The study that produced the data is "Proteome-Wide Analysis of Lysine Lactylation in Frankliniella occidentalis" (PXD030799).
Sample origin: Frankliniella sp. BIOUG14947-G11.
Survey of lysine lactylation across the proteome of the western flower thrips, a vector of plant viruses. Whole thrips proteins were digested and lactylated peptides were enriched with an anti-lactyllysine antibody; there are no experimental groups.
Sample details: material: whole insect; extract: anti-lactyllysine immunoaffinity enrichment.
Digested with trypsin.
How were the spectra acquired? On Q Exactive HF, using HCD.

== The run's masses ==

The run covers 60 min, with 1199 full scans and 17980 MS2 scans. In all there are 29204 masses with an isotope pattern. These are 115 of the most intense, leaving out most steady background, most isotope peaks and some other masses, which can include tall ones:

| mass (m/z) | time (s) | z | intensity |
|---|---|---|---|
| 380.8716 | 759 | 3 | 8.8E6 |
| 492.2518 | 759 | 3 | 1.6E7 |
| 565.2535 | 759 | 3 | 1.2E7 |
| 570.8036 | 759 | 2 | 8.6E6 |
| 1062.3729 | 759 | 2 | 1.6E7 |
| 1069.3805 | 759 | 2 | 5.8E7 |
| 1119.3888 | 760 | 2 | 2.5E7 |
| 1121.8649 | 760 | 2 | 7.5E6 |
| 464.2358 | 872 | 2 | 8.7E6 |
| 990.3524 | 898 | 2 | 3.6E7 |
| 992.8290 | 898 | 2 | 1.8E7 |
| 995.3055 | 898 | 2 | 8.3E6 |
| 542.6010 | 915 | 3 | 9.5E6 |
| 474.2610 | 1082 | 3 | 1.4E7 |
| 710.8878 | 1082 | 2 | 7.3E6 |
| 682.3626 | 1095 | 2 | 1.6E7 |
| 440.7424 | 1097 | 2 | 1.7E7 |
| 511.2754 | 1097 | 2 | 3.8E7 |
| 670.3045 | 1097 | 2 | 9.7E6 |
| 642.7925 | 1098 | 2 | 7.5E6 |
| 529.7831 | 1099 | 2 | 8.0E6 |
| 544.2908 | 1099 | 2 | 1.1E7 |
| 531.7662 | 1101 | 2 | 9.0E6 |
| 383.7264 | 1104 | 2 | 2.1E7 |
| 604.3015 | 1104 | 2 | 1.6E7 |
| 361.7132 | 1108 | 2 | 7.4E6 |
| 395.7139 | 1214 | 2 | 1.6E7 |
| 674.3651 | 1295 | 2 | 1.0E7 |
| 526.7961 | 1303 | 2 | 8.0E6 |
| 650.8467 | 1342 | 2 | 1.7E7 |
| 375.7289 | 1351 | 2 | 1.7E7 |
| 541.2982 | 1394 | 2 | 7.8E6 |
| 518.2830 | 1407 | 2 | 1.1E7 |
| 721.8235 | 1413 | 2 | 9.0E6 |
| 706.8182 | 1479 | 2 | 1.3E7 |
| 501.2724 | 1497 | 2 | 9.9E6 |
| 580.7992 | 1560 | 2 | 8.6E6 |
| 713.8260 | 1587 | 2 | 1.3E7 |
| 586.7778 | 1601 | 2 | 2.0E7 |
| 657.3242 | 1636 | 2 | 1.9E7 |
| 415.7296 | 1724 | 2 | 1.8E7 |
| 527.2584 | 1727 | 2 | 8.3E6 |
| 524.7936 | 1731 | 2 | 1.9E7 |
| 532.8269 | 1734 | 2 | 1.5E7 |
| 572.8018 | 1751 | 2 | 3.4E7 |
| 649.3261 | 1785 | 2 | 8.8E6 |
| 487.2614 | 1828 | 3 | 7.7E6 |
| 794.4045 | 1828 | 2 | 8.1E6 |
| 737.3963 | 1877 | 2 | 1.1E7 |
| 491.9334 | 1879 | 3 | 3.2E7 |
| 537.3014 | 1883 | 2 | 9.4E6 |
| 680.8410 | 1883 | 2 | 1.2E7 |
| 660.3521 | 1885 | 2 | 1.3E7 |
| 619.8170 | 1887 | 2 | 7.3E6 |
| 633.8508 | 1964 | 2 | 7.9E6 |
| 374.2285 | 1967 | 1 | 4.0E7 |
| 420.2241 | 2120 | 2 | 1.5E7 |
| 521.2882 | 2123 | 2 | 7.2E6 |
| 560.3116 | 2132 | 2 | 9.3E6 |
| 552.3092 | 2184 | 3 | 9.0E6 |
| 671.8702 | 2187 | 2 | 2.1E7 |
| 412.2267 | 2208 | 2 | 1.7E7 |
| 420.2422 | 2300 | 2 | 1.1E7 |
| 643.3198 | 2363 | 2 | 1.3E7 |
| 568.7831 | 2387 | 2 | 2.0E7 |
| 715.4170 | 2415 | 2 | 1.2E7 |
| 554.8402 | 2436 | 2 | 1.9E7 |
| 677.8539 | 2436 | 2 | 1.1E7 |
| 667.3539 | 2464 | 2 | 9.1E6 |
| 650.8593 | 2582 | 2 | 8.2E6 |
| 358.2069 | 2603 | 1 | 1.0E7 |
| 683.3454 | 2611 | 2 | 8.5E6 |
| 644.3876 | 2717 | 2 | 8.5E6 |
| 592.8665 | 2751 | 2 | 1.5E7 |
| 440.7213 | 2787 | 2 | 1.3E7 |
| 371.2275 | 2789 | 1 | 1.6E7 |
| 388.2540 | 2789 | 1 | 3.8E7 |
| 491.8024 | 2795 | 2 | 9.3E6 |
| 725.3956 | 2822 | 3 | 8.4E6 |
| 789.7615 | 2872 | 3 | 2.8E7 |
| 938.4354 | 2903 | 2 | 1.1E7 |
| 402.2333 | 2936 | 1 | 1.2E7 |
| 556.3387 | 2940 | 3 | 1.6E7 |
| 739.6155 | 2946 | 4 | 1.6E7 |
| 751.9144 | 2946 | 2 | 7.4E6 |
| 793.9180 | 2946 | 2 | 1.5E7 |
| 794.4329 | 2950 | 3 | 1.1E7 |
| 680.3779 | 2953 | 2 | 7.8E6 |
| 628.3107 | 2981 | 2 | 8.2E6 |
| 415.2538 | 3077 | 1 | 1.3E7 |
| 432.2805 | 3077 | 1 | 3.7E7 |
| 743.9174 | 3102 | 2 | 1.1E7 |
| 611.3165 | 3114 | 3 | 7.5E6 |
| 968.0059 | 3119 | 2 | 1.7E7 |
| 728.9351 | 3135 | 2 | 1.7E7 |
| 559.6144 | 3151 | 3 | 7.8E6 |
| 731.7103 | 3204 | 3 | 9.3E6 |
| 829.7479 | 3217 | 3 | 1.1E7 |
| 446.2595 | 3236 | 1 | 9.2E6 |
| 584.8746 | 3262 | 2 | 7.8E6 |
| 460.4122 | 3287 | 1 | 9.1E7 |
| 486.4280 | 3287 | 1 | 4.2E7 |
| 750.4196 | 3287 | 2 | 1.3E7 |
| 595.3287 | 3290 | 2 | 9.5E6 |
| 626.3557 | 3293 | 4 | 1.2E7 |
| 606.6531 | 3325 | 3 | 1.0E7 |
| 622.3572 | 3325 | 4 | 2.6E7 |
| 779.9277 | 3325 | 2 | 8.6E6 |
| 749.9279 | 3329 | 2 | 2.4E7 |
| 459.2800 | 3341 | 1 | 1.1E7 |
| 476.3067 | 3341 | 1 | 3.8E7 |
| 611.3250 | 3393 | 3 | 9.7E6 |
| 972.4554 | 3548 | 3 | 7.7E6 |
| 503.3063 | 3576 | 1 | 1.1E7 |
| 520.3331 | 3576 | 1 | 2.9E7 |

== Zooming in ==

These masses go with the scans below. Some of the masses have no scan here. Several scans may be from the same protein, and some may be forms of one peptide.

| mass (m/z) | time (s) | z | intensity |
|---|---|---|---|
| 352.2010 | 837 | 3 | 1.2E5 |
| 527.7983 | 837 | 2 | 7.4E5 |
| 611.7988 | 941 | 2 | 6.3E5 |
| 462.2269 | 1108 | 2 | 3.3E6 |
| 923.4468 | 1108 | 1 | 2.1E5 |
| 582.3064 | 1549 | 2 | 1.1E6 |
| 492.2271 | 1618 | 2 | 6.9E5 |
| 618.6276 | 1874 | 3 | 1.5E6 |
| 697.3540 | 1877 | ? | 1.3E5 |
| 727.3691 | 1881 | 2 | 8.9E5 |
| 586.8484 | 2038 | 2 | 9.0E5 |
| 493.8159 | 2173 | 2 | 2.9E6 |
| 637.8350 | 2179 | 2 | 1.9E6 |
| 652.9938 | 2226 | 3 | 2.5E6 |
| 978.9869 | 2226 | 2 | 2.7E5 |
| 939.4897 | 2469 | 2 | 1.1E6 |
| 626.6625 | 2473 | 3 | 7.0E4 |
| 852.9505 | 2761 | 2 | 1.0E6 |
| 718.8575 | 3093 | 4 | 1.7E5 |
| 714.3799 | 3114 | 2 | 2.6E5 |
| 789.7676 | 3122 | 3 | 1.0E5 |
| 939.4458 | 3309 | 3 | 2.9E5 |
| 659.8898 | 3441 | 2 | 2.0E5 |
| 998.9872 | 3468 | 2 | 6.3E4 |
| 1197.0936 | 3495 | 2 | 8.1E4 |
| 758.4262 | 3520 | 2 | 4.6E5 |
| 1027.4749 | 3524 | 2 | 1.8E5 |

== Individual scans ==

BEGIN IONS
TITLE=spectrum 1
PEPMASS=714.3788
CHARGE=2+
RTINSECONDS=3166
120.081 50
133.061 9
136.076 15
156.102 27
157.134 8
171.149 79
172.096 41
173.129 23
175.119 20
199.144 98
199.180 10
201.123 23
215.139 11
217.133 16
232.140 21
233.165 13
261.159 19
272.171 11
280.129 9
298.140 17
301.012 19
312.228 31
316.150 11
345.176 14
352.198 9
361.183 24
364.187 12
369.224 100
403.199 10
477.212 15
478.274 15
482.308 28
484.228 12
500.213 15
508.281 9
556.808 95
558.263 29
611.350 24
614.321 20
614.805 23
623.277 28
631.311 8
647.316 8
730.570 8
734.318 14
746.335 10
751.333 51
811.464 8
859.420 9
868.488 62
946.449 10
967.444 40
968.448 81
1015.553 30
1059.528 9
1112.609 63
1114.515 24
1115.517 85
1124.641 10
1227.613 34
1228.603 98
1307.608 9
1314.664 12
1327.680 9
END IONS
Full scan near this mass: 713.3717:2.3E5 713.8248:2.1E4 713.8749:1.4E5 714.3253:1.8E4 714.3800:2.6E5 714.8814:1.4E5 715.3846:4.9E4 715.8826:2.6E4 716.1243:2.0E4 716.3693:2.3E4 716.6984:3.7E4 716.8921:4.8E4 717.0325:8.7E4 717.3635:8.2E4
Labelled peaks: Imm-F at 120.081; a2 at 173.129; y1 at 175.119; b2 at 201.123; y2 at 272.171; b3-H2O at 298.140; b3 at 316.150; y3-NH3 at 352.198; y3 at 369.224; y4 at 482.308; y8²⁺ at 508.281; y9²⁺ at 556.808; y5 at 611.350; y10²⁺ at 614.321; internal PFGK(+72.02)E at 631.311; y6 at 811.464; y7 at 868.488; b8 at 946.449; y8 at 1015.553; b9 at 1059.528; y9 at 1112.609; y11 at 1314.664
Leading candidate: LSDPFGK(+72.02)ELPPR
How sure: 90%
Source protein: Aconitate hydratase, mitochondrial (LOC113212980, A0A6J1T3X7, Frankliniella occidentalis)

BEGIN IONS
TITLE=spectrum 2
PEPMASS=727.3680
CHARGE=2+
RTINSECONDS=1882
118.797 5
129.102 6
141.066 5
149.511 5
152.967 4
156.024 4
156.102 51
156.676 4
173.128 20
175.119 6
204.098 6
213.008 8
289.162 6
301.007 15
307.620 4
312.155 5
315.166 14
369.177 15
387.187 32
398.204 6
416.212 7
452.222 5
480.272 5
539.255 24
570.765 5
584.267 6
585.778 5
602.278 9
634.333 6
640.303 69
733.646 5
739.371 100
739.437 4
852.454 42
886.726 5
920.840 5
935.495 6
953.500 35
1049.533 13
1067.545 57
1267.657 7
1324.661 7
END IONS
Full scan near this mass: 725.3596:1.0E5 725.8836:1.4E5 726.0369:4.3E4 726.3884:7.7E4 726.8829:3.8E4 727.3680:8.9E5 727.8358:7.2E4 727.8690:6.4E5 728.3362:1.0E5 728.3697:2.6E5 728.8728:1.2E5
Labelled peaks: y1 at 175.119; y2 at 289.162; internal K(+72.02)N at 315.166; b3-H2O at 369.177; b3 at 387.187; internal K(+72.02)NT-H2O at 398.204; internal K(+72.02)NT at 416.212; y3 at 452.222; y4 at 539.255; b5-H2O at 584.267; b5 at 602.278; y10²⁺ at 634.333; y5 at 640.303; y6 at 739.371; y7 at 852.454; y8-H2O at 935.495; y8 at 953.500; y9-H2O at 1049.533; y9 at 1067.545; y10 at 1267.657
Leading candidate: GEK(+72.02)NTIVTSYNR
How sure: 90%
Source protein: Aconitate hydratase, mitochondrial (LOC113212980, A0A6J1T3X7, Frankliniella occidentalis)

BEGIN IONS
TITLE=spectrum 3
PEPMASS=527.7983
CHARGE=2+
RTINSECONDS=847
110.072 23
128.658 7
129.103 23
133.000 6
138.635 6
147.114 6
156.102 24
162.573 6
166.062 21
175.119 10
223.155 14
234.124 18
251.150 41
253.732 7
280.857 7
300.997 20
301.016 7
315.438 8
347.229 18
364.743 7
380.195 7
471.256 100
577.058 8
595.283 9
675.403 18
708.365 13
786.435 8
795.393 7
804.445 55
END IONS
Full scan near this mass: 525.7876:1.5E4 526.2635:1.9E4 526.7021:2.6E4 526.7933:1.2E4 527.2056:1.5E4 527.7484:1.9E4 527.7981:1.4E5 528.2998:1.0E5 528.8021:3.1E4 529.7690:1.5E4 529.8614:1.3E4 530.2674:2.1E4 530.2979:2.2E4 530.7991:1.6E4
Labelled peaks: Imm-H at 110.072; y1-H2O at 129.103; y1 at 147.114; a2 at 223.155; b2 at 251.150; y2 at 347.229; b3 at 380.195; y7²⁺ at 471.256; b5 at 595.283; y5 at 675.403; b6 at 708.365; y6-H2O at 786.435; y6 at 804.445
Leading candidate: IHETNLK(+72.02)K
How sure: 90%
Source protein: Aconitate hydratase, mitochondrial (LOC113212980, A0A6J1T3X7, Frankliniella occidentalis)

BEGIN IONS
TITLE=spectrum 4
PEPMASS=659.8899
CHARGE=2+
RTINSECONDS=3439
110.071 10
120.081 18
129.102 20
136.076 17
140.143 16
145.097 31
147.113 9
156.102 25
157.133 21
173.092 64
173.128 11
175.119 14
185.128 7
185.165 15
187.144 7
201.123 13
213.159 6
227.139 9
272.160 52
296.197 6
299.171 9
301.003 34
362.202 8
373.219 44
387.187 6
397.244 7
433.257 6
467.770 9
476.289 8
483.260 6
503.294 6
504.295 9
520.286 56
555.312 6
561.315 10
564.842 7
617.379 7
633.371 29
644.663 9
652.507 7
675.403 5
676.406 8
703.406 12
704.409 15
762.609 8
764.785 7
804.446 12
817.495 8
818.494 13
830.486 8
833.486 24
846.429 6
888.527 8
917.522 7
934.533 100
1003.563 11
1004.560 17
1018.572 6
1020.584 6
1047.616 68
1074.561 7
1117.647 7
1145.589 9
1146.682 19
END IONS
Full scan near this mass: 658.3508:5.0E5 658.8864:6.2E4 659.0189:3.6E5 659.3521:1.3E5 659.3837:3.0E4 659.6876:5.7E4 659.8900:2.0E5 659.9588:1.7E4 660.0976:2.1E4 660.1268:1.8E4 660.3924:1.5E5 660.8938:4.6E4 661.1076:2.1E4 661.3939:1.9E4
Labelled peaks: Imm-F at 120.081; a2 at 145.097; b2 at 173.092; y1 at 175.119; internal VI-CO at 185.165; internal VI at 213.159; b3 at 272.160; y3 at 373.219; y7²⁺ at 467.770; y4 at 520.286; y9-H2O²⁺ at 564.842; y5 at 633.371; y6 at 833.486; y7 at 934.533; y8 at 1047.616; y9 at 1146.682
Leading candidate: TAVITK(+72.02)LFPTR
How sure: 90%
Source protein: Succinate dehydrogenase [ubiquinone] flavoprotein subunit, mitochondrial (LOC113214732, A0A6J1T8T5, Frankliniella occidentalis)

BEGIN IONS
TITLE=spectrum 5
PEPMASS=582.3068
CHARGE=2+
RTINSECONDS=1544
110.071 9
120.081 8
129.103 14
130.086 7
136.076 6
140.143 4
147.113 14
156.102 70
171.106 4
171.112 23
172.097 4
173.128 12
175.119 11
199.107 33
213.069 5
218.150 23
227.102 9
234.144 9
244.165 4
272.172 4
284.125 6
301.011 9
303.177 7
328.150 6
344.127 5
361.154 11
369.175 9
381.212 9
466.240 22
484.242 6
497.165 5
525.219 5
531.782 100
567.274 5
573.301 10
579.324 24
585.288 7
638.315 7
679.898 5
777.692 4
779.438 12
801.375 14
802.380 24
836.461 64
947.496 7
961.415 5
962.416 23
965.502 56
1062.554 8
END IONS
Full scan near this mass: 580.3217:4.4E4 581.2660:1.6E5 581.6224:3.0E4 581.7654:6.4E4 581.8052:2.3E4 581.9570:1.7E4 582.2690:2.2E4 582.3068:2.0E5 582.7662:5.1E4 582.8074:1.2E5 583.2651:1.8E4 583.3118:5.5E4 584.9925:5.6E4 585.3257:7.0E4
Labelled peaks: Imm-Y at 136.076; a2 at 171.112; y1 at 175.119; b2 at 199.107; internal PE at 227.102; internal PEG at 284.125; y2 at 303.177; b3 at 328.150; y3 at 466.240; internal PEGK(+72.02) at 484.242; y8²⁺ at 531.782; b5-H2O at 567.274; p-H2O²⁺ at 573.301; y4 at 579.324; b5 at 585.288; y5 at 779.438; y6 at 836.461; y7-H2O at 947.496; y7 at 965.502; y8 at 1062.554
Leading candidate: TPEGK(+72.02)IYQR
How sure: 90%
Source protein: Succinate dehydrogenase [ubiquinone] flavoprotein subunit, mitochondrial (LOC113214732, A0A6J1T8T5, Frankliniella occidentalis)

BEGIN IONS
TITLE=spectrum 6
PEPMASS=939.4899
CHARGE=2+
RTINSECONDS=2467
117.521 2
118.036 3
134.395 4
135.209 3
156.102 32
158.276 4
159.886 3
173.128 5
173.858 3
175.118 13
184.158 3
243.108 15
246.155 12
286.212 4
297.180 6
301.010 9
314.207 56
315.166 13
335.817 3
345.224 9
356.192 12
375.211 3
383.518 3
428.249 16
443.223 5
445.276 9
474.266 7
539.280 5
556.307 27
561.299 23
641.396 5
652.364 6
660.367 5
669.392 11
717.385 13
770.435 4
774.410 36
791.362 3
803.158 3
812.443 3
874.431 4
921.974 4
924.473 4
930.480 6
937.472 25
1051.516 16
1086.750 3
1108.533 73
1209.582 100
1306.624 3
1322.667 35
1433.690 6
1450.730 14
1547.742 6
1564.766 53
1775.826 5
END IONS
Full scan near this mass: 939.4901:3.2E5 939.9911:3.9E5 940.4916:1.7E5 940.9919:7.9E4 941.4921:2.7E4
Labelled peaks: y1 at 175.118; internal NQ at 243.108; y2 at 246.155; a2 at 286.212; b2-NH3 at 297.180; b2 at 314.207; internal K(+72.02)N at 315.166; y3 at 345.224; internal NQL at 356.192; b3 at 428.249; internal K(+72.02)NQ at 443.223; y4 at 474.266; b4-NH3 at 539.280; b4 at 556.307; y5 at 561.299; a5 at 641.396; b5-NH3 at 652.364; y6 at 660.367; b5 at 669.392; y7 at 717.385; b6 at 770.435; y8 at 774.410; y16-NH3²⁺ at 874.431; b8-NH3 at 924.473; p-H2O²⁺ at 930.480; y9 at 937.472; y10 at 1051.516; y11 at 1108.533; y12 at 1209.582; y13 at 1322.667; y14-NH3 at 1433.690; y14 at 1450.730; y15-NH3 at 1547.742; y15 at 1564.766
Leading candidate: IK(+72.02)NQLTGNYGGVSEVAR
How sure: 90%
Source protein: Aconitate hydratase, mitochondrial (LOC113212980, A0A6J1T3X7, Frankliniella occidentalis)

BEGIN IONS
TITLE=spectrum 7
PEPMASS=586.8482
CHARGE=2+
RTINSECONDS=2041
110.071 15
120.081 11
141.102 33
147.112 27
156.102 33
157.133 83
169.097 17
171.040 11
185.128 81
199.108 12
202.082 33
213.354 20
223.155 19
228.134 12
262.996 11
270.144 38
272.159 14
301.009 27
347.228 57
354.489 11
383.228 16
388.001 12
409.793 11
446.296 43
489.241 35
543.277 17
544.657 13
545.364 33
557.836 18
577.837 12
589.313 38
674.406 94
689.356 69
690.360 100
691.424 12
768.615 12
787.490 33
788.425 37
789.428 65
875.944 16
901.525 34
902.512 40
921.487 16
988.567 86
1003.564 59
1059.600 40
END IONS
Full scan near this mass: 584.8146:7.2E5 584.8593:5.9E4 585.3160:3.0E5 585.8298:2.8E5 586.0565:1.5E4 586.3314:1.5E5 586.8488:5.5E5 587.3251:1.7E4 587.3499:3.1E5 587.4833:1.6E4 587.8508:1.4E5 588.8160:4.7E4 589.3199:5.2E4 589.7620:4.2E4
Labelled peaks: y1 at 147.112; a2 at 157.133; b2 at 185.128; internal SN at 202.082; internal NI at 228.134; b3 at 272.159; y2 at 347.228; y3 at 446.296; y4 at 545.364; p-H2O²⁺ at 577.837; y5 at 674.406; y6 at 787.490; y7 at 901.525; y8 at 988.567; y9 at 1059.600
Leading candidate: LASNIEVVK(+72.02)K
How sure: 90%
Source protein: Aconitate hydratase, mitochondrial (LOC113212980, A0A6J1T3X7, Frankliniella occidentalis)

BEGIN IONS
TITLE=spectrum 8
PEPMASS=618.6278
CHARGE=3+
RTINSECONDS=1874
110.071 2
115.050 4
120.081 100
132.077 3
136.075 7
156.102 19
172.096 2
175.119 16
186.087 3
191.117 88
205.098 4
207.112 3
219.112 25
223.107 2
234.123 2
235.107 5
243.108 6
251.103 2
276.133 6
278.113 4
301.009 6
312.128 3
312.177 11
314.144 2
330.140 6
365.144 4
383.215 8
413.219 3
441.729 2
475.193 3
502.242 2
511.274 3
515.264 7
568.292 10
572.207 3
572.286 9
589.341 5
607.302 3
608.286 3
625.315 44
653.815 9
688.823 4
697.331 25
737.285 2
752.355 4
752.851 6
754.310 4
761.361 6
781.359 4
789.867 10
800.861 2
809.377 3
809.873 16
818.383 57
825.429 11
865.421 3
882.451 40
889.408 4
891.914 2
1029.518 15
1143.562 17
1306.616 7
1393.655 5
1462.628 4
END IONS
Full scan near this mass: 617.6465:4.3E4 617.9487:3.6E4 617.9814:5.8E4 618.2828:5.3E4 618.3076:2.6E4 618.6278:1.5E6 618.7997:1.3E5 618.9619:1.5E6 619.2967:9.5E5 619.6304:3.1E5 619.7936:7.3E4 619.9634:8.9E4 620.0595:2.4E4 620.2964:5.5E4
Labelled peaks: Imm-H at 110.071; internal GG at 115.050; Imm-F at 120.081; Imm-Y at 136.075; y1 at 175.119; internal GQ at 186.087; a2 at 191.117; internal FG at 205.098; b2 at 219.112; internal SY-CO at 223.107; internal GGQ at 243.108; internal SY at 251.103; b3 at 276.133; internal YN at 278.113; y2 at 312.177; internal GGQA at 314.144; internal GGQS at 330.140; internal SYN at 365.144; y3 at 383.215; y7²⁺ at 413.219; y8²⁺ at 441.729; y4 at 511.274; y9²⁺ at 515.264; y5 at 568.292; y10²⁺ at 572.286; y6-NH3 at 608.286; y6 at 625.315; y11²⁺ at 653.815; y12-NH3²⁺ at 688.823; y12²⁺ at 697.331; y13-H2O²⁺ at 752.355; y13-NH3²⁺ at 752.851; y13²⁺ at 761.361; y14-NH3²⁺ at 781.359; y14²⁺ at 789.867; y15-H2O²⁺ at 809.377; y15-NH3²⁺ at 809.873; y15²⁺ at 818.383; y7 at 825.429; y8-NH3 at 865.421; y8 at 882.451; y16²⁺ at 891.914; y9 at 1029.518; y10 at 1143.562; y11 at 1306.616; y12 at 1393.655
Leading candidate: AFGGQSYNFGK(+72.02)GGQAHR
How sure: 90%
Source protein: Succinate dehydrogenase [ubiquinone] flavoprotein subunit, mitochondrial (LOC113214732, A0A6J1T8T5, Frankliniella occidentalis)

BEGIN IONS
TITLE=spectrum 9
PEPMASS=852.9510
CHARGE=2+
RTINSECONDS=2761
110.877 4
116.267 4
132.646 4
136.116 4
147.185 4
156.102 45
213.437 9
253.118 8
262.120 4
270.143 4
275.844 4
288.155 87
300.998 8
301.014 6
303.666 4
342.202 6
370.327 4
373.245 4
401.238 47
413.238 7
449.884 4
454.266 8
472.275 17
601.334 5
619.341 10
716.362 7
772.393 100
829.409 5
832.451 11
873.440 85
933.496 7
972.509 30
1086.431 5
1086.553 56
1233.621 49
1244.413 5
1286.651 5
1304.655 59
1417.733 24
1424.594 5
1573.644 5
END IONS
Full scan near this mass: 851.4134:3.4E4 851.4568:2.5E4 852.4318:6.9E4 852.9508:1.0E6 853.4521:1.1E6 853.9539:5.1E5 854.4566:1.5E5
Labelled peaks: internal FN at 262.120; b2-H2O at 270.143; b2 at 288.155; a3 at 373.245; b3 at 401.238; b4-H2O at 454.266; b4 at 472.275; b5-H2O at 601.334; b5 at 619.341; b13²⁺ at 716.362; y7 at 772.393; b7 at 832.451; y8 at 873.440; b8 at 933.496; y9 at 972.509; y10 at 1086.553; y11 at 1233.621; y12 at 1304.655; y13 at 1417.733
Leading candidate: SK(+72.02)IAFNVTPGSEQVR
How sure: 90%
Source protein: Aconitate hydratase, mitochondrial (LOC113212980, A0A6J1T3X7, Frankliniella occidentalis)

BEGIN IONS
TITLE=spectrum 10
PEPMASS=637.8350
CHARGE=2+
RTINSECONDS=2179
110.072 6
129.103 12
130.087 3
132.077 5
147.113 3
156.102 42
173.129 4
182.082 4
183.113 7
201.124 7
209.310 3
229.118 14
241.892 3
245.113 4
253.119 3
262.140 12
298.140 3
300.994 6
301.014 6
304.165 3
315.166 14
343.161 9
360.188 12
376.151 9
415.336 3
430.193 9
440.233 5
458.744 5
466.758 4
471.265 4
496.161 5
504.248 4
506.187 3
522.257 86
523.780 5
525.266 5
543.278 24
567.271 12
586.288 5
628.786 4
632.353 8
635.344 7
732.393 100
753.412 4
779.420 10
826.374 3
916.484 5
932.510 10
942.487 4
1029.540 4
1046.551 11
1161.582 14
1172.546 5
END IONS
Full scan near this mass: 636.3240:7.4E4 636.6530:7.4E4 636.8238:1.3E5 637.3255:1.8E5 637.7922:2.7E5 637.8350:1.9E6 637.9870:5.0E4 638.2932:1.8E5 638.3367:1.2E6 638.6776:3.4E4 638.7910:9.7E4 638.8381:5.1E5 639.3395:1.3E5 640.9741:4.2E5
Labelled peaks: y1-H2O at 129.103; y1-NH3 at 130.087; y1 at 147.113; a2 at 201.124; b2 at 229.118; y2-NH3 at 245.113; y2 at 262.140; a3 at 315.166; b3 at 343.161; internal PYD at 376.151; internal DNK(+72.02) at 430.193; y7²⁺ at 466.758; y4-H2O at 504.248; y4 at 522.257; y8²⁺ at 523.780; b4-H2O at 525.266; b4 at 543.278; internal PLPYD at 586.288; y5 at 635.344; y6 at 732.393; b6 at 753.412; y7 at 932.510; y8 at 1046.551; y9 at 1161.582
Leading candidate: LDNK(+72.02)PLPYDK
How sure: 90%
Source protein: Aconitate hydratase, mitochondrial (LOC113212980, A0A6J1T3X7, Frankliniella occidentalis)

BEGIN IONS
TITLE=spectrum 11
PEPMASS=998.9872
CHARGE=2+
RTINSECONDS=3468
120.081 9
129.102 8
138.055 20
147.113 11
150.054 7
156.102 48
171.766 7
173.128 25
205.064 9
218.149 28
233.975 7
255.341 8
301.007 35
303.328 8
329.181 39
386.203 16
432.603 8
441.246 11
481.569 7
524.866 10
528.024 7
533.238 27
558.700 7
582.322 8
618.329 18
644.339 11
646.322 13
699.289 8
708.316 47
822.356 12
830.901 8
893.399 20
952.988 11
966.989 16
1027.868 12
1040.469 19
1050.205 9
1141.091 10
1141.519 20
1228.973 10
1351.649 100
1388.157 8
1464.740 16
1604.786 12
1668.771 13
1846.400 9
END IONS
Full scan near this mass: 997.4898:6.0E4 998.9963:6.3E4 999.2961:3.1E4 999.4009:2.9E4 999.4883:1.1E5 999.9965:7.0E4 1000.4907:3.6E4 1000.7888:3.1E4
Labelled peaks: Imm-F at 120.081; y1-H2O at 129.102; y1 at 147.113; a1 at 173.128; internal GM(+15.99) at 205.064; b2 at 329.181; b3 at 386.203; b4 at 533.238; b5-CH4SO at 582.322; a5 at 618.329; internal PLTFAN at 644.339; b5 at 646.322; y6 at 708.316; y7 at 822.356; y8 at 893.399; p-CH4SO²⁺ at 966.989; y9 at 1040.469; y10 at 1141.519; y12 at 1351.649; y13 at 1464.740; y15-CH4SO at 1604.786
Leading candidate: K(+72.02)QGM(+15.99)LPLTFANPADYDK
How sure: 90%
Source protein: Aconitate hydratase, mitochondrial (LOC113212980, A0A6J1T3X7, Frankliniella occidentalis)

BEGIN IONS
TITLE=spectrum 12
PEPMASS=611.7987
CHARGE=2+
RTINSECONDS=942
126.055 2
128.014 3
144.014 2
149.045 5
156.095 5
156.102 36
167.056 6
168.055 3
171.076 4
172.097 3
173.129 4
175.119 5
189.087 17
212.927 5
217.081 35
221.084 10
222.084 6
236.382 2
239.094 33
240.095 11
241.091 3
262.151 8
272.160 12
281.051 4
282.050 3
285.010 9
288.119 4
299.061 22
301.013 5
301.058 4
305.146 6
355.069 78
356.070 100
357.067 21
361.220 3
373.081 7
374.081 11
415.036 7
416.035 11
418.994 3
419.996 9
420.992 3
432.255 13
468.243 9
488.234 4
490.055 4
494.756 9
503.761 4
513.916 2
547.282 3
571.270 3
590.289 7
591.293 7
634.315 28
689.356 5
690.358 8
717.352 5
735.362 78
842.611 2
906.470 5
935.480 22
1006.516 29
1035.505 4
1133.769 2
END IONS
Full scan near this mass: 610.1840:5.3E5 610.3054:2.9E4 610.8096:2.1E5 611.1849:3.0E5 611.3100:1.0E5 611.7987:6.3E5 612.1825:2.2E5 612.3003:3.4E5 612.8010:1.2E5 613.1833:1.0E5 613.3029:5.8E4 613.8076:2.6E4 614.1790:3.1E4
Labelled peaks: y1 at 175.119; a2 at 189.087; b2 at 217.081; y2 at 262.151; b3 at 288.119; y3 at 361.220; y4 at 432.255; y8²⁺ at 468.243; b4 at 488.234; y9-H2O²⁺ at 494.756; y9²⁺ at 503.761; y5 at 547.282; b5-H2O at 571.270; y6 at 634.315; y7-H2O at 717.352; y7 at 735.362; y8 at 935.480; y9 at 1006.516
Leading candidate: SEAK(+72.02)TSDAVSR
How sure: 90%
Source protein: Succinate dehydrogenase [ubiquinone] flavoprotein subunit, mitochondrial (LOC113214732, A0A6J1T8T5, Frankliniella occidentalis)

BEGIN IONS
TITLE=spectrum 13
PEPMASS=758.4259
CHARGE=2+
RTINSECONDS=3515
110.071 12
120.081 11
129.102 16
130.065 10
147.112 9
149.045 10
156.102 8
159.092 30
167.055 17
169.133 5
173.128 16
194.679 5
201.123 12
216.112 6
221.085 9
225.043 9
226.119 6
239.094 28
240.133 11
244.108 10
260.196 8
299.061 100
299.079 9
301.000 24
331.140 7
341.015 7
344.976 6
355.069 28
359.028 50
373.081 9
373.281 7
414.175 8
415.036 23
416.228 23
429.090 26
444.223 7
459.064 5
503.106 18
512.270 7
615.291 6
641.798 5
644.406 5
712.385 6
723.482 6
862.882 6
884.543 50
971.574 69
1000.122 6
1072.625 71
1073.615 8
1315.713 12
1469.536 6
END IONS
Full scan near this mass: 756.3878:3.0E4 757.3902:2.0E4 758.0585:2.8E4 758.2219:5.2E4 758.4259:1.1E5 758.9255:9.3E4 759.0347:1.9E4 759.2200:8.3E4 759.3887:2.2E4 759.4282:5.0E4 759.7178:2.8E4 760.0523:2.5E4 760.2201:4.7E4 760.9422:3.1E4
Labelled peaks: y1-H2O at 129.102; y1 at 147.112; Imm-W at 159.092; a2 at 173.128; b2 at 201.123; b3-H2O at 240.133; y2 at 260.196; internal SGW at 331.140; y3 at 373.281; a4 at 416.228; b4 at 444.223; internal PK(+72.02)DV at 512.270; y7 at 884.543; y8 at 971.574; y9 at 1072.625; y11 at 1315.713
Leading candidate: LSGWTSPK(+72.02)DVILK
How sure: 90%
Source protein: Aconitate hydratase, mitochondrial (LOC113212980, A0A6J1T3X7, Frankliniella occidentalis)

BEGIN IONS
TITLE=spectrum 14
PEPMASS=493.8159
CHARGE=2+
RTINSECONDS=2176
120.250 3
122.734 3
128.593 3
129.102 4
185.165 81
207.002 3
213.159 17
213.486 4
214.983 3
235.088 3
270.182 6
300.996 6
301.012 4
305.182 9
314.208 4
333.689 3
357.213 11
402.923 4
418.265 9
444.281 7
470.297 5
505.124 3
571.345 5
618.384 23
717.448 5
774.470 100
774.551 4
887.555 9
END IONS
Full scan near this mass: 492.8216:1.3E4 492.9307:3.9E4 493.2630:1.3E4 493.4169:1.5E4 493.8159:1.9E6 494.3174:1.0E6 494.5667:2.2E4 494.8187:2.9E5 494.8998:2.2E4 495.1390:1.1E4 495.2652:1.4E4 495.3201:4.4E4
Labelled peaks: y1-H2O at 129.102; a2 at 185.165; b2 at 213.159; b3 at 270.182; y3 at 305.182; internal K(+72.02)L at 314.208; internal GVK(+72.02) at 357.213; y4 at 418.265; y8²⁺ at 444.281; internal IGVK(+72.02) at 470.297; y5 at 618.384; y6 at 717.448; y7 at 774.470; y8 at 887.555
Leading candidate: VIGVK(+72.02)LTGK
How sure: 90%
Source protein: Aconitate hydratase, mitochondrial (LOC113212980, A0A6J1T3X7, Frankliniella occidentalis)

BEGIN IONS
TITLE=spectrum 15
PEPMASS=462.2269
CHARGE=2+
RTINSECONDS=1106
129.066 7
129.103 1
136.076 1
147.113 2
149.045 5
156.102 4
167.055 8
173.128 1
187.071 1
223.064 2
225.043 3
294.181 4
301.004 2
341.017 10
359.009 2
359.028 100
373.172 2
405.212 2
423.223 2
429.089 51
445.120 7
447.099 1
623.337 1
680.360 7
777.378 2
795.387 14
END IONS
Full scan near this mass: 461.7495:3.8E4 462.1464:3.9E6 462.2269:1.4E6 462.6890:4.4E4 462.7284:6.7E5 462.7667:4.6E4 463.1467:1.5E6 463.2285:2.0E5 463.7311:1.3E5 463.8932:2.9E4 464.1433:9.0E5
Labelled peaks: b2 at 129.066; y1-H2O at 129.103; y1 at 147.113; y2 at 294.181; y3-H2O at 405.212; y3 at 423.223; y4 at 623.337; y5 at 680.360; y6-H2O at 777.378; y6 at 795.387
Leading candidate: GADGK(+72.02)EFK
How sure: 90%
Source protein: Aconitate hydratase, mitochondrial (LOC113212980, A0A6J1T3X7, Frankliniella occidentalis)

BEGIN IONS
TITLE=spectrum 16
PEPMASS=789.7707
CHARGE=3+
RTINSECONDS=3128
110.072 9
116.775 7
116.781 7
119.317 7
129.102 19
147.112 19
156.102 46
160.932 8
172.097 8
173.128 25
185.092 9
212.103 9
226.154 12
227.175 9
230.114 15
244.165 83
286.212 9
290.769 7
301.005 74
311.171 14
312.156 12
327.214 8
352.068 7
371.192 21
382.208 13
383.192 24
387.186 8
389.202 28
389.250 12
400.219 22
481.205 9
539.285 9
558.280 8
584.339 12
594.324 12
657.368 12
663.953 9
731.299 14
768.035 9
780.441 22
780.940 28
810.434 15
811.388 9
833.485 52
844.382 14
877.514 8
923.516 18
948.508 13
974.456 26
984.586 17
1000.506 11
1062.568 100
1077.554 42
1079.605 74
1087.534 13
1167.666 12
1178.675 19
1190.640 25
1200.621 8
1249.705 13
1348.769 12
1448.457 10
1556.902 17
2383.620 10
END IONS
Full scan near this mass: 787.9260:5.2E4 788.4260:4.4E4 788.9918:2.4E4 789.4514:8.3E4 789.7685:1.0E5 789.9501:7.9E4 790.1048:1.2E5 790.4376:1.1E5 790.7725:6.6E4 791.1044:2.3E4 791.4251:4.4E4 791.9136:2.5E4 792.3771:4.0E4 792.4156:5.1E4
Labelled peaks: Imm-H at 110.072; y1-H2O at 129.102; y1 at 147.112; y2-H2O at 226.154; y2 at 244.165; b3 at 327.214; internal HLDD at 481.205; b10²⁺ at 584.339; y7 at 811.388; y8 at 974.456; b18²⁺ at 1062.568; y9 at 1087.534; b10 at 1167.666; y10 at 1200.621; b13 at 1556.902
Leading candidate: LGRPLTLSEK(+72.02)ILYSHLDDPK
How sure: 35%
Source protein: Aconitate hydratase, mitochondrial (LOC113212980, A0A6J1T3X7, Frankliniella occidentalis), if the peptide is right

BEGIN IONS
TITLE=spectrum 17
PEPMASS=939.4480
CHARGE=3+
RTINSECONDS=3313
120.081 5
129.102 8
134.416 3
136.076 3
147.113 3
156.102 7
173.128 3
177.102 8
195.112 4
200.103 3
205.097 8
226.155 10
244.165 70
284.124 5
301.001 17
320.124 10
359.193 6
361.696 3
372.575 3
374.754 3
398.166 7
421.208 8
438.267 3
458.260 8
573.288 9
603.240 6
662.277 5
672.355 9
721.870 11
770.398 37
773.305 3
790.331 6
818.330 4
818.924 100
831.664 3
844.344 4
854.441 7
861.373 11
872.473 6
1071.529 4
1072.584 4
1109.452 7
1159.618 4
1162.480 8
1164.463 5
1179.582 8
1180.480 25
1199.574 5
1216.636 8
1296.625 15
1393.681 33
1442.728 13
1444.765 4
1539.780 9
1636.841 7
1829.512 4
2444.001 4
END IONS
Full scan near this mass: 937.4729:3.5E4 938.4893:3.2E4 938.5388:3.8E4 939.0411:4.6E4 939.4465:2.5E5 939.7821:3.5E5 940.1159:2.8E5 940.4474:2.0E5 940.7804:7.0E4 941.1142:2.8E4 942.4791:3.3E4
Labelled peaks: Imm-F at 120.081; y1-H2O at 129.102; Imm-Y at 136.076; y1 at 147.113; a2 at 177.102; internal PP at 195.112; internal QA at 200.103; b2 at 205.097; y2-H2O at 226.155; y2 at 244.165; internal PGE at 284.124; b3 at 320.124; y3 at 359.193; internal PGEN at 398.166; internal PPPE at 421.208; y4 at 458.260; y5 at 573.288; b6 at 603.240; internal PGENTY at 662.277; y6 at 672.355; y13²⁺ at 721.870; y14²⁺ at 770.398; a8 at 790.331; b8 at 818.330; y15²⁺ at 818.924; y16²⁺ at 854.441; y7 at 872.473; y9 at 1072.584; b10 at 1109.452; y10 at 1159.618; b11-H2O at 1162.480; b11 at 1180.480; y11 at 1216.636; y13 at 1442.728; y14 at 1539.780; y15 at 1636.841
Leading candidate: GFDPGENTYQAPPPEGSSLK(+72.02)VDVDPK
How sure: 90%
Source protein: Aconitate hydratase, mitochondrial (LOC113212980, A0A6J1T3X7, Frankliniella occidentalis)

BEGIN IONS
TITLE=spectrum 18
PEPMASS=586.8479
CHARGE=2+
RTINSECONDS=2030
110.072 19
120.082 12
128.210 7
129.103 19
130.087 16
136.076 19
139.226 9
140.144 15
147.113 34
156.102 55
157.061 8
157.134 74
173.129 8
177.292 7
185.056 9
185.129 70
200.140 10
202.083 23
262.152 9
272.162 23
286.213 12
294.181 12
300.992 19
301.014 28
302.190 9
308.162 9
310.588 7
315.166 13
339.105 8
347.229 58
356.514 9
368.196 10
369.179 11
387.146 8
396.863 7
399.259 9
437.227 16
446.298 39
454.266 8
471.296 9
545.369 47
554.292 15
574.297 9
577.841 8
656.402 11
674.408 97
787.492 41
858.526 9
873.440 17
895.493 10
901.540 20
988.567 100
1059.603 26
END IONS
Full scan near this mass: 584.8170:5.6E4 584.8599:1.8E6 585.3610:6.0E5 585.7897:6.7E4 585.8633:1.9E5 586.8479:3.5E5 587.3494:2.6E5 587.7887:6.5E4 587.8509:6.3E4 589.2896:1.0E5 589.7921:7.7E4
The same precursor as scan 7 and at about the same time. Recurring here: scan 7's y2, y3, y4, y5, y6, y7, y8 and y9.
Labelled peaks: y1-H2O at 129.103; y1-NH3 at 130.087; y1 at 147.113; a2 at 157.134; b2 at 185.129; internal SN at 202.083; b3 at 272.162; internal SNI at 315.166; y2 at 347.229; b4-H2O at 368.196; b4-NH3 at 369.179; internal VVK(+72.02) at 399.259; y3 at 446.298; y4 at 545.369; p-H2O²⁺ at 577.841; y5-H2O at 656.402; y5 at 674.408; y6 at 787.492; y7 at 901.540; y8 at 988.567; y9 at 1059.603
Leading candidate: LASNIEVVK(+72.02)K
How sure: 90%
Source protein: Aconitate hydratase, mitochondrial (LOC113212980, A0A6J1T3X7, Frankliniella occidentalis)

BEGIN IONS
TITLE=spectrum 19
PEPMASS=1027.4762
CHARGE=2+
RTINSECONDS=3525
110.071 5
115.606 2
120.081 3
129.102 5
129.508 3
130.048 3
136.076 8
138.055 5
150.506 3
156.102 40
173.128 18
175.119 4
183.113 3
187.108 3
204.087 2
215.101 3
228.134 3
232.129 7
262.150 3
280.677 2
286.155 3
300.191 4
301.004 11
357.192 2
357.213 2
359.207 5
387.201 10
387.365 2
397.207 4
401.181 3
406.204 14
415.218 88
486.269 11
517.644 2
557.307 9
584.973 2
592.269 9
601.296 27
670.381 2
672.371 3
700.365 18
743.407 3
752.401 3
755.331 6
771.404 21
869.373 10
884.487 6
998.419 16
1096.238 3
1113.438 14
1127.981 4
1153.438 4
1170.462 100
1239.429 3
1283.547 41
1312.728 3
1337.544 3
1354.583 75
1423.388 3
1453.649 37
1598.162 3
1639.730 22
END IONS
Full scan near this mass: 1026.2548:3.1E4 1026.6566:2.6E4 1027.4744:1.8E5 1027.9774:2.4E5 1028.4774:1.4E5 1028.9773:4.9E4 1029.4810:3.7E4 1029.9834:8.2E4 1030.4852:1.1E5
Labelled peaks: Imm-Y at 136.076; y1 at 175.119; a2 at 187.108; b2 at 215.101; y2 at 262.150; internal WV at 286.155; internal VK(+72.02) at 300.191; internal WVA at 357.192; internal K(+72.02)W-CO at 359.207; internal K(+72.02)W at 387.201; b3-H2O at 397.207; y4 at 406.204; b3 at 415.218; internal VK(+72.02)W at 486.269; internal K(+72.02)WVA at 557.307; y6 at 592.269; b4 at 601.296; a5 at 672.371; b5 at 700.365; a6 at 743.407; y7 at 755.331; b6 at 771.404; y8 at 869.373; b7 at 884.487; y9 at 998.419; y10 at 1113.438; y11-NH3 at 1153.438; y11 at 1170.462; y12 at 1283.547; y13 at 1354.583; y14 at 1453.649; y15 at 1639.730
Leading candidate: DVK(+72.02)WVAIGDENYGEGSSR
How sure: 90%
Source protein: Aconitate hydratase, mitochondrial (LOC113212980, A0A6J1T3X7, Frankliniella occidentalis)

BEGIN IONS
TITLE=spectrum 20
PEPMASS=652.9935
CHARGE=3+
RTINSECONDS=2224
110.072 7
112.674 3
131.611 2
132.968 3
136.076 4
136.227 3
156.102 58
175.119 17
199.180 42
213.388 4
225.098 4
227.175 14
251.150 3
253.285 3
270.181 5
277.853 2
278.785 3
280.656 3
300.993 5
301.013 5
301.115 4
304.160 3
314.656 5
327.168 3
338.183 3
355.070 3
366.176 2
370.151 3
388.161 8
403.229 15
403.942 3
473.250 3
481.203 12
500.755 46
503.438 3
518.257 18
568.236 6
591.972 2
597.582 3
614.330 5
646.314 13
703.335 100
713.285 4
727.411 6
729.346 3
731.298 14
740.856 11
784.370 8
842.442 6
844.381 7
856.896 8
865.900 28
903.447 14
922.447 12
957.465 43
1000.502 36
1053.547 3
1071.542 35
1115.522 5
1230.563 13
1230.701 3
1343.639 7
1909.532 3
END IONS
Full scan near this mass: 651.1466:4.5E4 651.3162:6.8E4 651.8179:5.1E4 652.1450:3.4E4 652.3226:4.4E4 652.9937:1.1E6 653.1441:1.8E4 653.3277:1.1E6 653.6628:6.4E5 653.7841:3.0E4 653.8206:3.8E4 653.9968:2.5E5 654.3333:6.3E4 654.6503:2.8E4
Labelled peaks: Imm-H at 110.072; Imm-Y at 136.076; y1 at 175.119; a2 at 199.180; internal SH at 225.098; b2 at 227.175; internal HL at 251.150; internal GQD at 301.115; y2 at 304.160; y5-H2O²⁺ at 314.656; internal SHL at 338.183; internal HLD at 366.176; internal YSH-H2O at 370.151; internal YSH at 388.161; y3 at 403.229; internal HLDD at 481.203; y8²⁺ at 500.755; y4 at 518.257; b5 at 614.330; y5 at 646.314; y6 at 703.335; b6 at 727.411; y12²⁺ at 740.856; y13²⁺ at 784.370; b7 at 842.442; y14-H2O²⁺ at 856.896; y14²⁺ at 865.900; y7 at 903.447; y15²⁺ at 922.447; b8 at 957.465; y8 at 1000.502; y9 at 1115.522; y10 at 1230.563; y11 at 1343.639
Leading candidate: ILYSHLDDPK(+72.02)GQDVER
How sure: 90%
Source protein: Aconitate hydratase, mitochondrial (LOC113212980, A0A6J1T3X7, Frankliniella occidentalis)

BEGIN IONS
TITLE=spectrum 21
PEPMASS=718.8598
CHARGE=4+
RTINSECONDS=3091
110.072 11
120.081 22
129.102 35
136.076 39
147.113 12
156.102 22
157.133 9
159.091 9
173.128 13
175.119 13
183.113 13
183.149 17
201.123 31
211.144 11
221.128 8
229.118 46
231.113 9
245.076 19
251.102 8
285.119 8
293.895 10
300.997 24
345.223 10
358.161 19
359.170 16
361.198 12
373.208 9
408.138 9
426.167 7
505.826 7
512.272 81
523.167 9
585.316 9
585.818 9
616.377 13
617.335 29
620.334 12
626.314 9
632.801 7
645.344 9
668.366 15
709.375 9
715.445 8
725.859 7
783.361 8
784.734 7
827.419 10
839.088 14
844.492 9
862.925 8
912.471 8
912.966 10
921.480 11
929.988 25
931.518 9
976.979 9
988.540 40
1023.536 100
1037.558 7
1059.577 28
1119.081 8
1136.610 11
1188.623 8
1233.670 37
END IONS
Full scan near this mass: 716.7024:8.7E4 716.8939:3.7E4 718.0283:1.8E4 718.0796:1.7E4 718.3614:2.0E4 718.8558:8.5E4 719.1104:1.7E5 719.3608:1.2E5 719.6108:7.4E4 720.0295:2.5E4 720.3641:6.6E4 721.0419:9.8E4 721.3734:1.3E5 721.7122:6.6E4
Labelled peaks: Imm-H at 110.072; Imm-Y at 136.076; Imm-W at 159.091; y1 at 175.119; internal PL-CO at 183.149; a2 at 201.123; internal PL at 211.144; b2 at 229.118; internal DE at 245.076; internal YS at 251.102; b3 at 358.161; y2 at 361.198; internal DEY at 408.138; y7²⁺ at 512.272; internal DEYD at 523.167; y9²⁺ at 617.335; y15³⁺ at 620.334; internal PLEGQT at 626.314; y19³⁺ at 784.734; y5 at 827.419; y20³⁺ at 839.088; y15-NH3²⁺ at 921.480; y15²⁺ at 929.988; y7 at 1023.536; y17²⁺ at 1037.558; y18²⁺ at 1119.081; y8 at 1136.610; y9 at 1233.670
Leading candidate: IDEYDYSKPLEGQTPLPVEK(+72.02)HWR
How sure: 85%
Source protein: Succinate dehydrogenase [ubiquinone] flavoprotein subunit, mitochondrial (LOC113214732, A0A6J1T8T5, Frankliniella occidentalis)

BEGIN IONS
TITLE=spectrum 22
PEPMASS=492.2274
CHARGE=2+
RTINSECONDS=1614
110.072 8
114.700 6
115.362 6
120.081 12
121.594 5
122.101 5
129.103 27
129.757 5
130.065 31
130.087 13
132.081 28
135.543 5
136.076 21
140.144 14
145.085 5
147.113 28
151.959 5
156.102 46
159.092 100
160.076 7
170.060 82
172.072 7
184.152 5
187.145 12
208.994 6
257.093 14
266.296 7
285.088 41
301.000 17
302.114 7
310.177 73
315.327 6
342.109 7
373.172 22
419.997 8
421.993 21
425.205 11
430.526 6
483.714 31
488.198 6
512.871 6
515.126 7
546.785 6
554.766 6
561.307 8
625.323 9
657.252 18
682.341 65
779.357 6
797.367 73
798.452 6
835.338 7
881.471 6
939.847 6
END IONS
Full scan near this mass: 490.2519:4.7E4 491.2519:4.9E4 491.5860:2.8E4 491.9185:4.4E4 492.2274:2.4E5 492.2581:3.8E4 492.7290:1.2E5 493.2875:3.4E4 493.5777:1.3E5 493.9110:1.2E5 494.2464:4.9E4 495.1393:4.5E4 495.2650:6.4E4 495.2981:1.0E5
Labelled peaks: y1-H2O at 129.103; y1-NH3 at 130.087; Imm-Y at 136.076; y1 at 147.113; Imm-W at 159.092; b2 at 302.114; y2 at 310.177; internal DGK(+72.02) at 373.172; y3 at 425.205; p-NH3²⁺ at 483.714; internal DGK(+72.02)D at 488.198; y4 at 625.323; b5-NH3 at 657.252; y5 at 682.341; y6-H2O at 779.357; y6 at 797.367
Leading candidate: WDGK(+72.02)DYK
How sure: 90%
Source protein: Aconitate hydratase, mitochondrial (LOC113212980, A0A6J1T3X7, Frankliniella occidentalis)

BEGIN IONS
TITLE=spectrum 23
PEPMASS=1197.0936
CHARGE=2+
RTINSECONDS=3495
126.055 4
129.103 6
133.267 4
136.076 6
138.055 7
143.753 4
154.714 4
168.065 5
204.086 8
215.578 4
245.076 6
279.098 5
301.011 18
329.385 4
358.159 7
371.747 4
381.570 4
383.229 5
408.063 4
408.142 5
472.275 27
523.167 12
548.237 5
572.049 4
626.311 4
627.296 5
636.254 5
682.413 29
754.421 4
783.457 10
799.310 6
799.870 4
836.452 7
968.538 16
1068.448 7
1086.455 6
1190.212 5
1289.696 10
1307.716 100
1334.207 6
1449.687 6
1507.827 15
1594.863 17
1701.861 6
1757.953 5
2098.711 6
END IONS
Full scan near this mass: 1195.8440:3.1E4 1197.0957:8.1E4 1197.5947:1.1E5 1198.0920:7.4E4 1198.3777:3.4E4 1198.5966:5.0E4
Labelled peaks: y1-H2O at 129.103; Imm-Y at 136.076; internal DE at 245.076; internal YD at 279.098; b3 at 358.159; y4 at 472.275; internal DEYD at 523.167; internal PLEGQT at 626.311; b5 at 636.254; y6 at 682.413; y13²⁺ at 754.421; y7 at 783.457; b6 at 799.310; y9 at 968.538; b8-H2O at 1068.448; b8 at 1086.455; y12-H2O at 1289.696; y12 at 1307.716; y13 at 1507.827; y14 at 1594.863
Leading candidate: IDEYDYSK(+72.02)PLEGQTPLPVEK
How sure: 40%
Source protein: Succinate dehydrogenase [ubiquinone] flavoprotein subunit, mitochondrial (LOC113214732, A0A6J1T8T5, Frankliniella occidentalis), if the peptide is right

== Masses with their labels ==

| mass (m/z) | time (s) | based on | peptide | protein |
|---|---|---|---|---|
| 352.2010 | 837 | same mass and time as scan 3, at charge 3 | IHETNLK(+72.02)K | Aconitate hydratase, mitochondrial (A0A6J1T3X7) |
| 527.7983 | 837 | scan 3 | IHETNLK(+72.02)K | Aconitate hydratase, mitochondrial (A0A6J1T3X7) |
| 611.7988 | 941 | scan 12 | SEAK(+72.02)TSDAVSR | Succinate dehydrogenase [ubiquinone] flavoprotein subunit, mitochondrial (A0A6J1T8T5) |
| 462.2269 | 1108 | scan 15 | GADGK(+72.02)EFK | Aconitate hydratase, mitochondrial (A0A6J1T3X7) |
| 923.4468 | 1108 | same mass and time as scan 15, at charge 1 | GADGK(+72.02)EFK | Aconitate hydratase, mitochondrial (A0A6J1T3X7) |
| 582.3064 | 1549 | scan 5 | TPEGK(+72.02)IYQR | Succinate dehydrogenase [ubiquinone] flavoprotein subunit, mitochondrial (A0A6J1T8T5) |
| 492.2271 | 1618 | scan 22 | WDGK(+72.02)DYK | Aconitate hydratase, mitochondrial (A0A6J1T3X7) |
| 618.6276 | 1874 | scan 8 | AFGGQSYNFGK(+72.02)GGQAHR | Succinate dehydrogenase [ubiquinone] flavoprotein subunit, mitochondrial (A0A6J1T8T5) |
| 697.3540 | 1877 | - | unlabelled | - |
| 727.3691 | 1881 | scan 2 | GEK(+72.02)NTIVTSYNR | Aconitate hydratase, mitochondrial (A0A6J1T3X7) |
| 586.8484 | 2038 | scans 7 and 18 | LASNIEVVK(+72.02)K | Aconitate hydratase, mitochondrial (A0A6J1T3X7) |
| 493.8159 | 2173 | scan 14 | VIGVK(+72.02)LTGK | Aconitate hydratase, mitochondrial (A0A6J1T3X7) |
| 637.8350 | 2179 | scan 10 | LDNK(+72.02)PLPYDK | Aconitate hydratase, mitochondrial (A0A6J1T3X7) |
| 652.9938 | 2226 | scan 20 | ILYSHLDDPK(+72.02)GQDVER | Aconitate hydratase, mitochondrial (A0A6J1T3X7) |
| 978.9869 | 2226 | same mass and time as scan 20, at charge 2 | ILYSHLDDPK(+72.02)GQDVER | Aconitate hydratase, mitochondrial (A0A6J1T3X7) |
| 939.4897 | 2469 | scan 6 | IK(+72.02)NQLTGNYGGVSEVAR | Aconitate hydratase, mitochondrial (A0A6J1T3X7) |
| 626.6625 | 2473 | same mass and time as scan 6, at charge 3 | IK(+72.02)NQLTGNYGGVSEVAR | Aconitate hydratase, mitochondrial (A0A6J1T3X7) |
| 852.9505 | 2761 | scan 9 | SK(+72.02)IAFNVTPGSEQVR | Aconitate hydratase, mitochondrial (A0A6J1T3X7) |
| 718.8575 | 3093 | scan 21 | IDEYDYSKPLEGQTPLPVEK(+72.02)HWR | Succinate dehydrogenase [ubiquinone] flavoprotein subunit, mitochondrial (A0A6J1T8T5) |
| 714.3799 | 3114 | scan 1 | LSDPFGK(+72.02)ELPPR | Aconitate hydratase, mitochondrial (A0A6J1T3X7) |
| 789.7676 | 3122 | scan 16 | LGRPLTLSEK(+72.02)ILYSHLDDPK (only a guess) | Aconitate hydratase, mitochondrial (A0A6J1T3X7), if the peptide is right |
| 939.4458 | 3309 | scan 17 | GFDPGENTYQAPPPEGSSLK(+72.02)VDVDPK | Aconitate hydratase, mitochondrial (A0A6J1T3X7) |
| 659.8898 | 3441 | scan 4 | TAVITK(+72.02)LFPTR | Succinate dehydrogenase [ubiquinone] flavoprotein subunit, mitochondrial (A0A6J1T8T5) |
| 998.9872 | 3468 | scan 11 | K(+72.02)QGM(+15.99)LPLTFANPADYDK | Aconitate hydratase, mitochondrial (A0A6J1T3X7) |
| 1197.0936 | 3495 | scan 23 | IDEYDYSK(+72.02)PLEGQTPLPVEK (only a guess) | Succinate dehydrogenase [ubiquinone] flavoprotein subunit, mitochondrial (A0A6J1T8T5), if the peptide is right |
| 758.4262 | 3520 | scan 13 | LSGWTSPK(+72.02)DVILK | Aconitate hydratase, mitochondrial (A0A6J1T3X7) |
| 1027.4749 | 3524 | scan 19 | DVK(+72.02)WVAIGDENYGEGSSR | Aconitate hydratase, mitochondrial (A0A6J1T3X7) |

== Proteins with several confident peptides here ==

- Scans 1, 2, 3, 6, 7, 9, 10, 11, 13, 14, 15, 17, 18, 19, 20 and 22: 15 peptides of Aconitate hydratase, mitochondrial (LOC113212980, A0A6J1T3X7, Frankliniella occidentalis). These scans cover residues 42-61, 73-88, 233-254, 415-429, 468-479, 521-566, 579-585, 637-653, 659-676 and 699-722 of its 785 residues. Scan 16 may belong here too.
- Scans 4, 5, 8, 12 and 21: 5 peptides of Succinate dehydrogenase [ubiquinone] flavoprotein subunit, mitochondrial (LOC113214732, A0A6J1T8T5, Frankliniella occidentalis). These scans cover residues 41-51, 85-95, 161-186 and 598-620 of its 661 residues. Scan 23 may belong here too.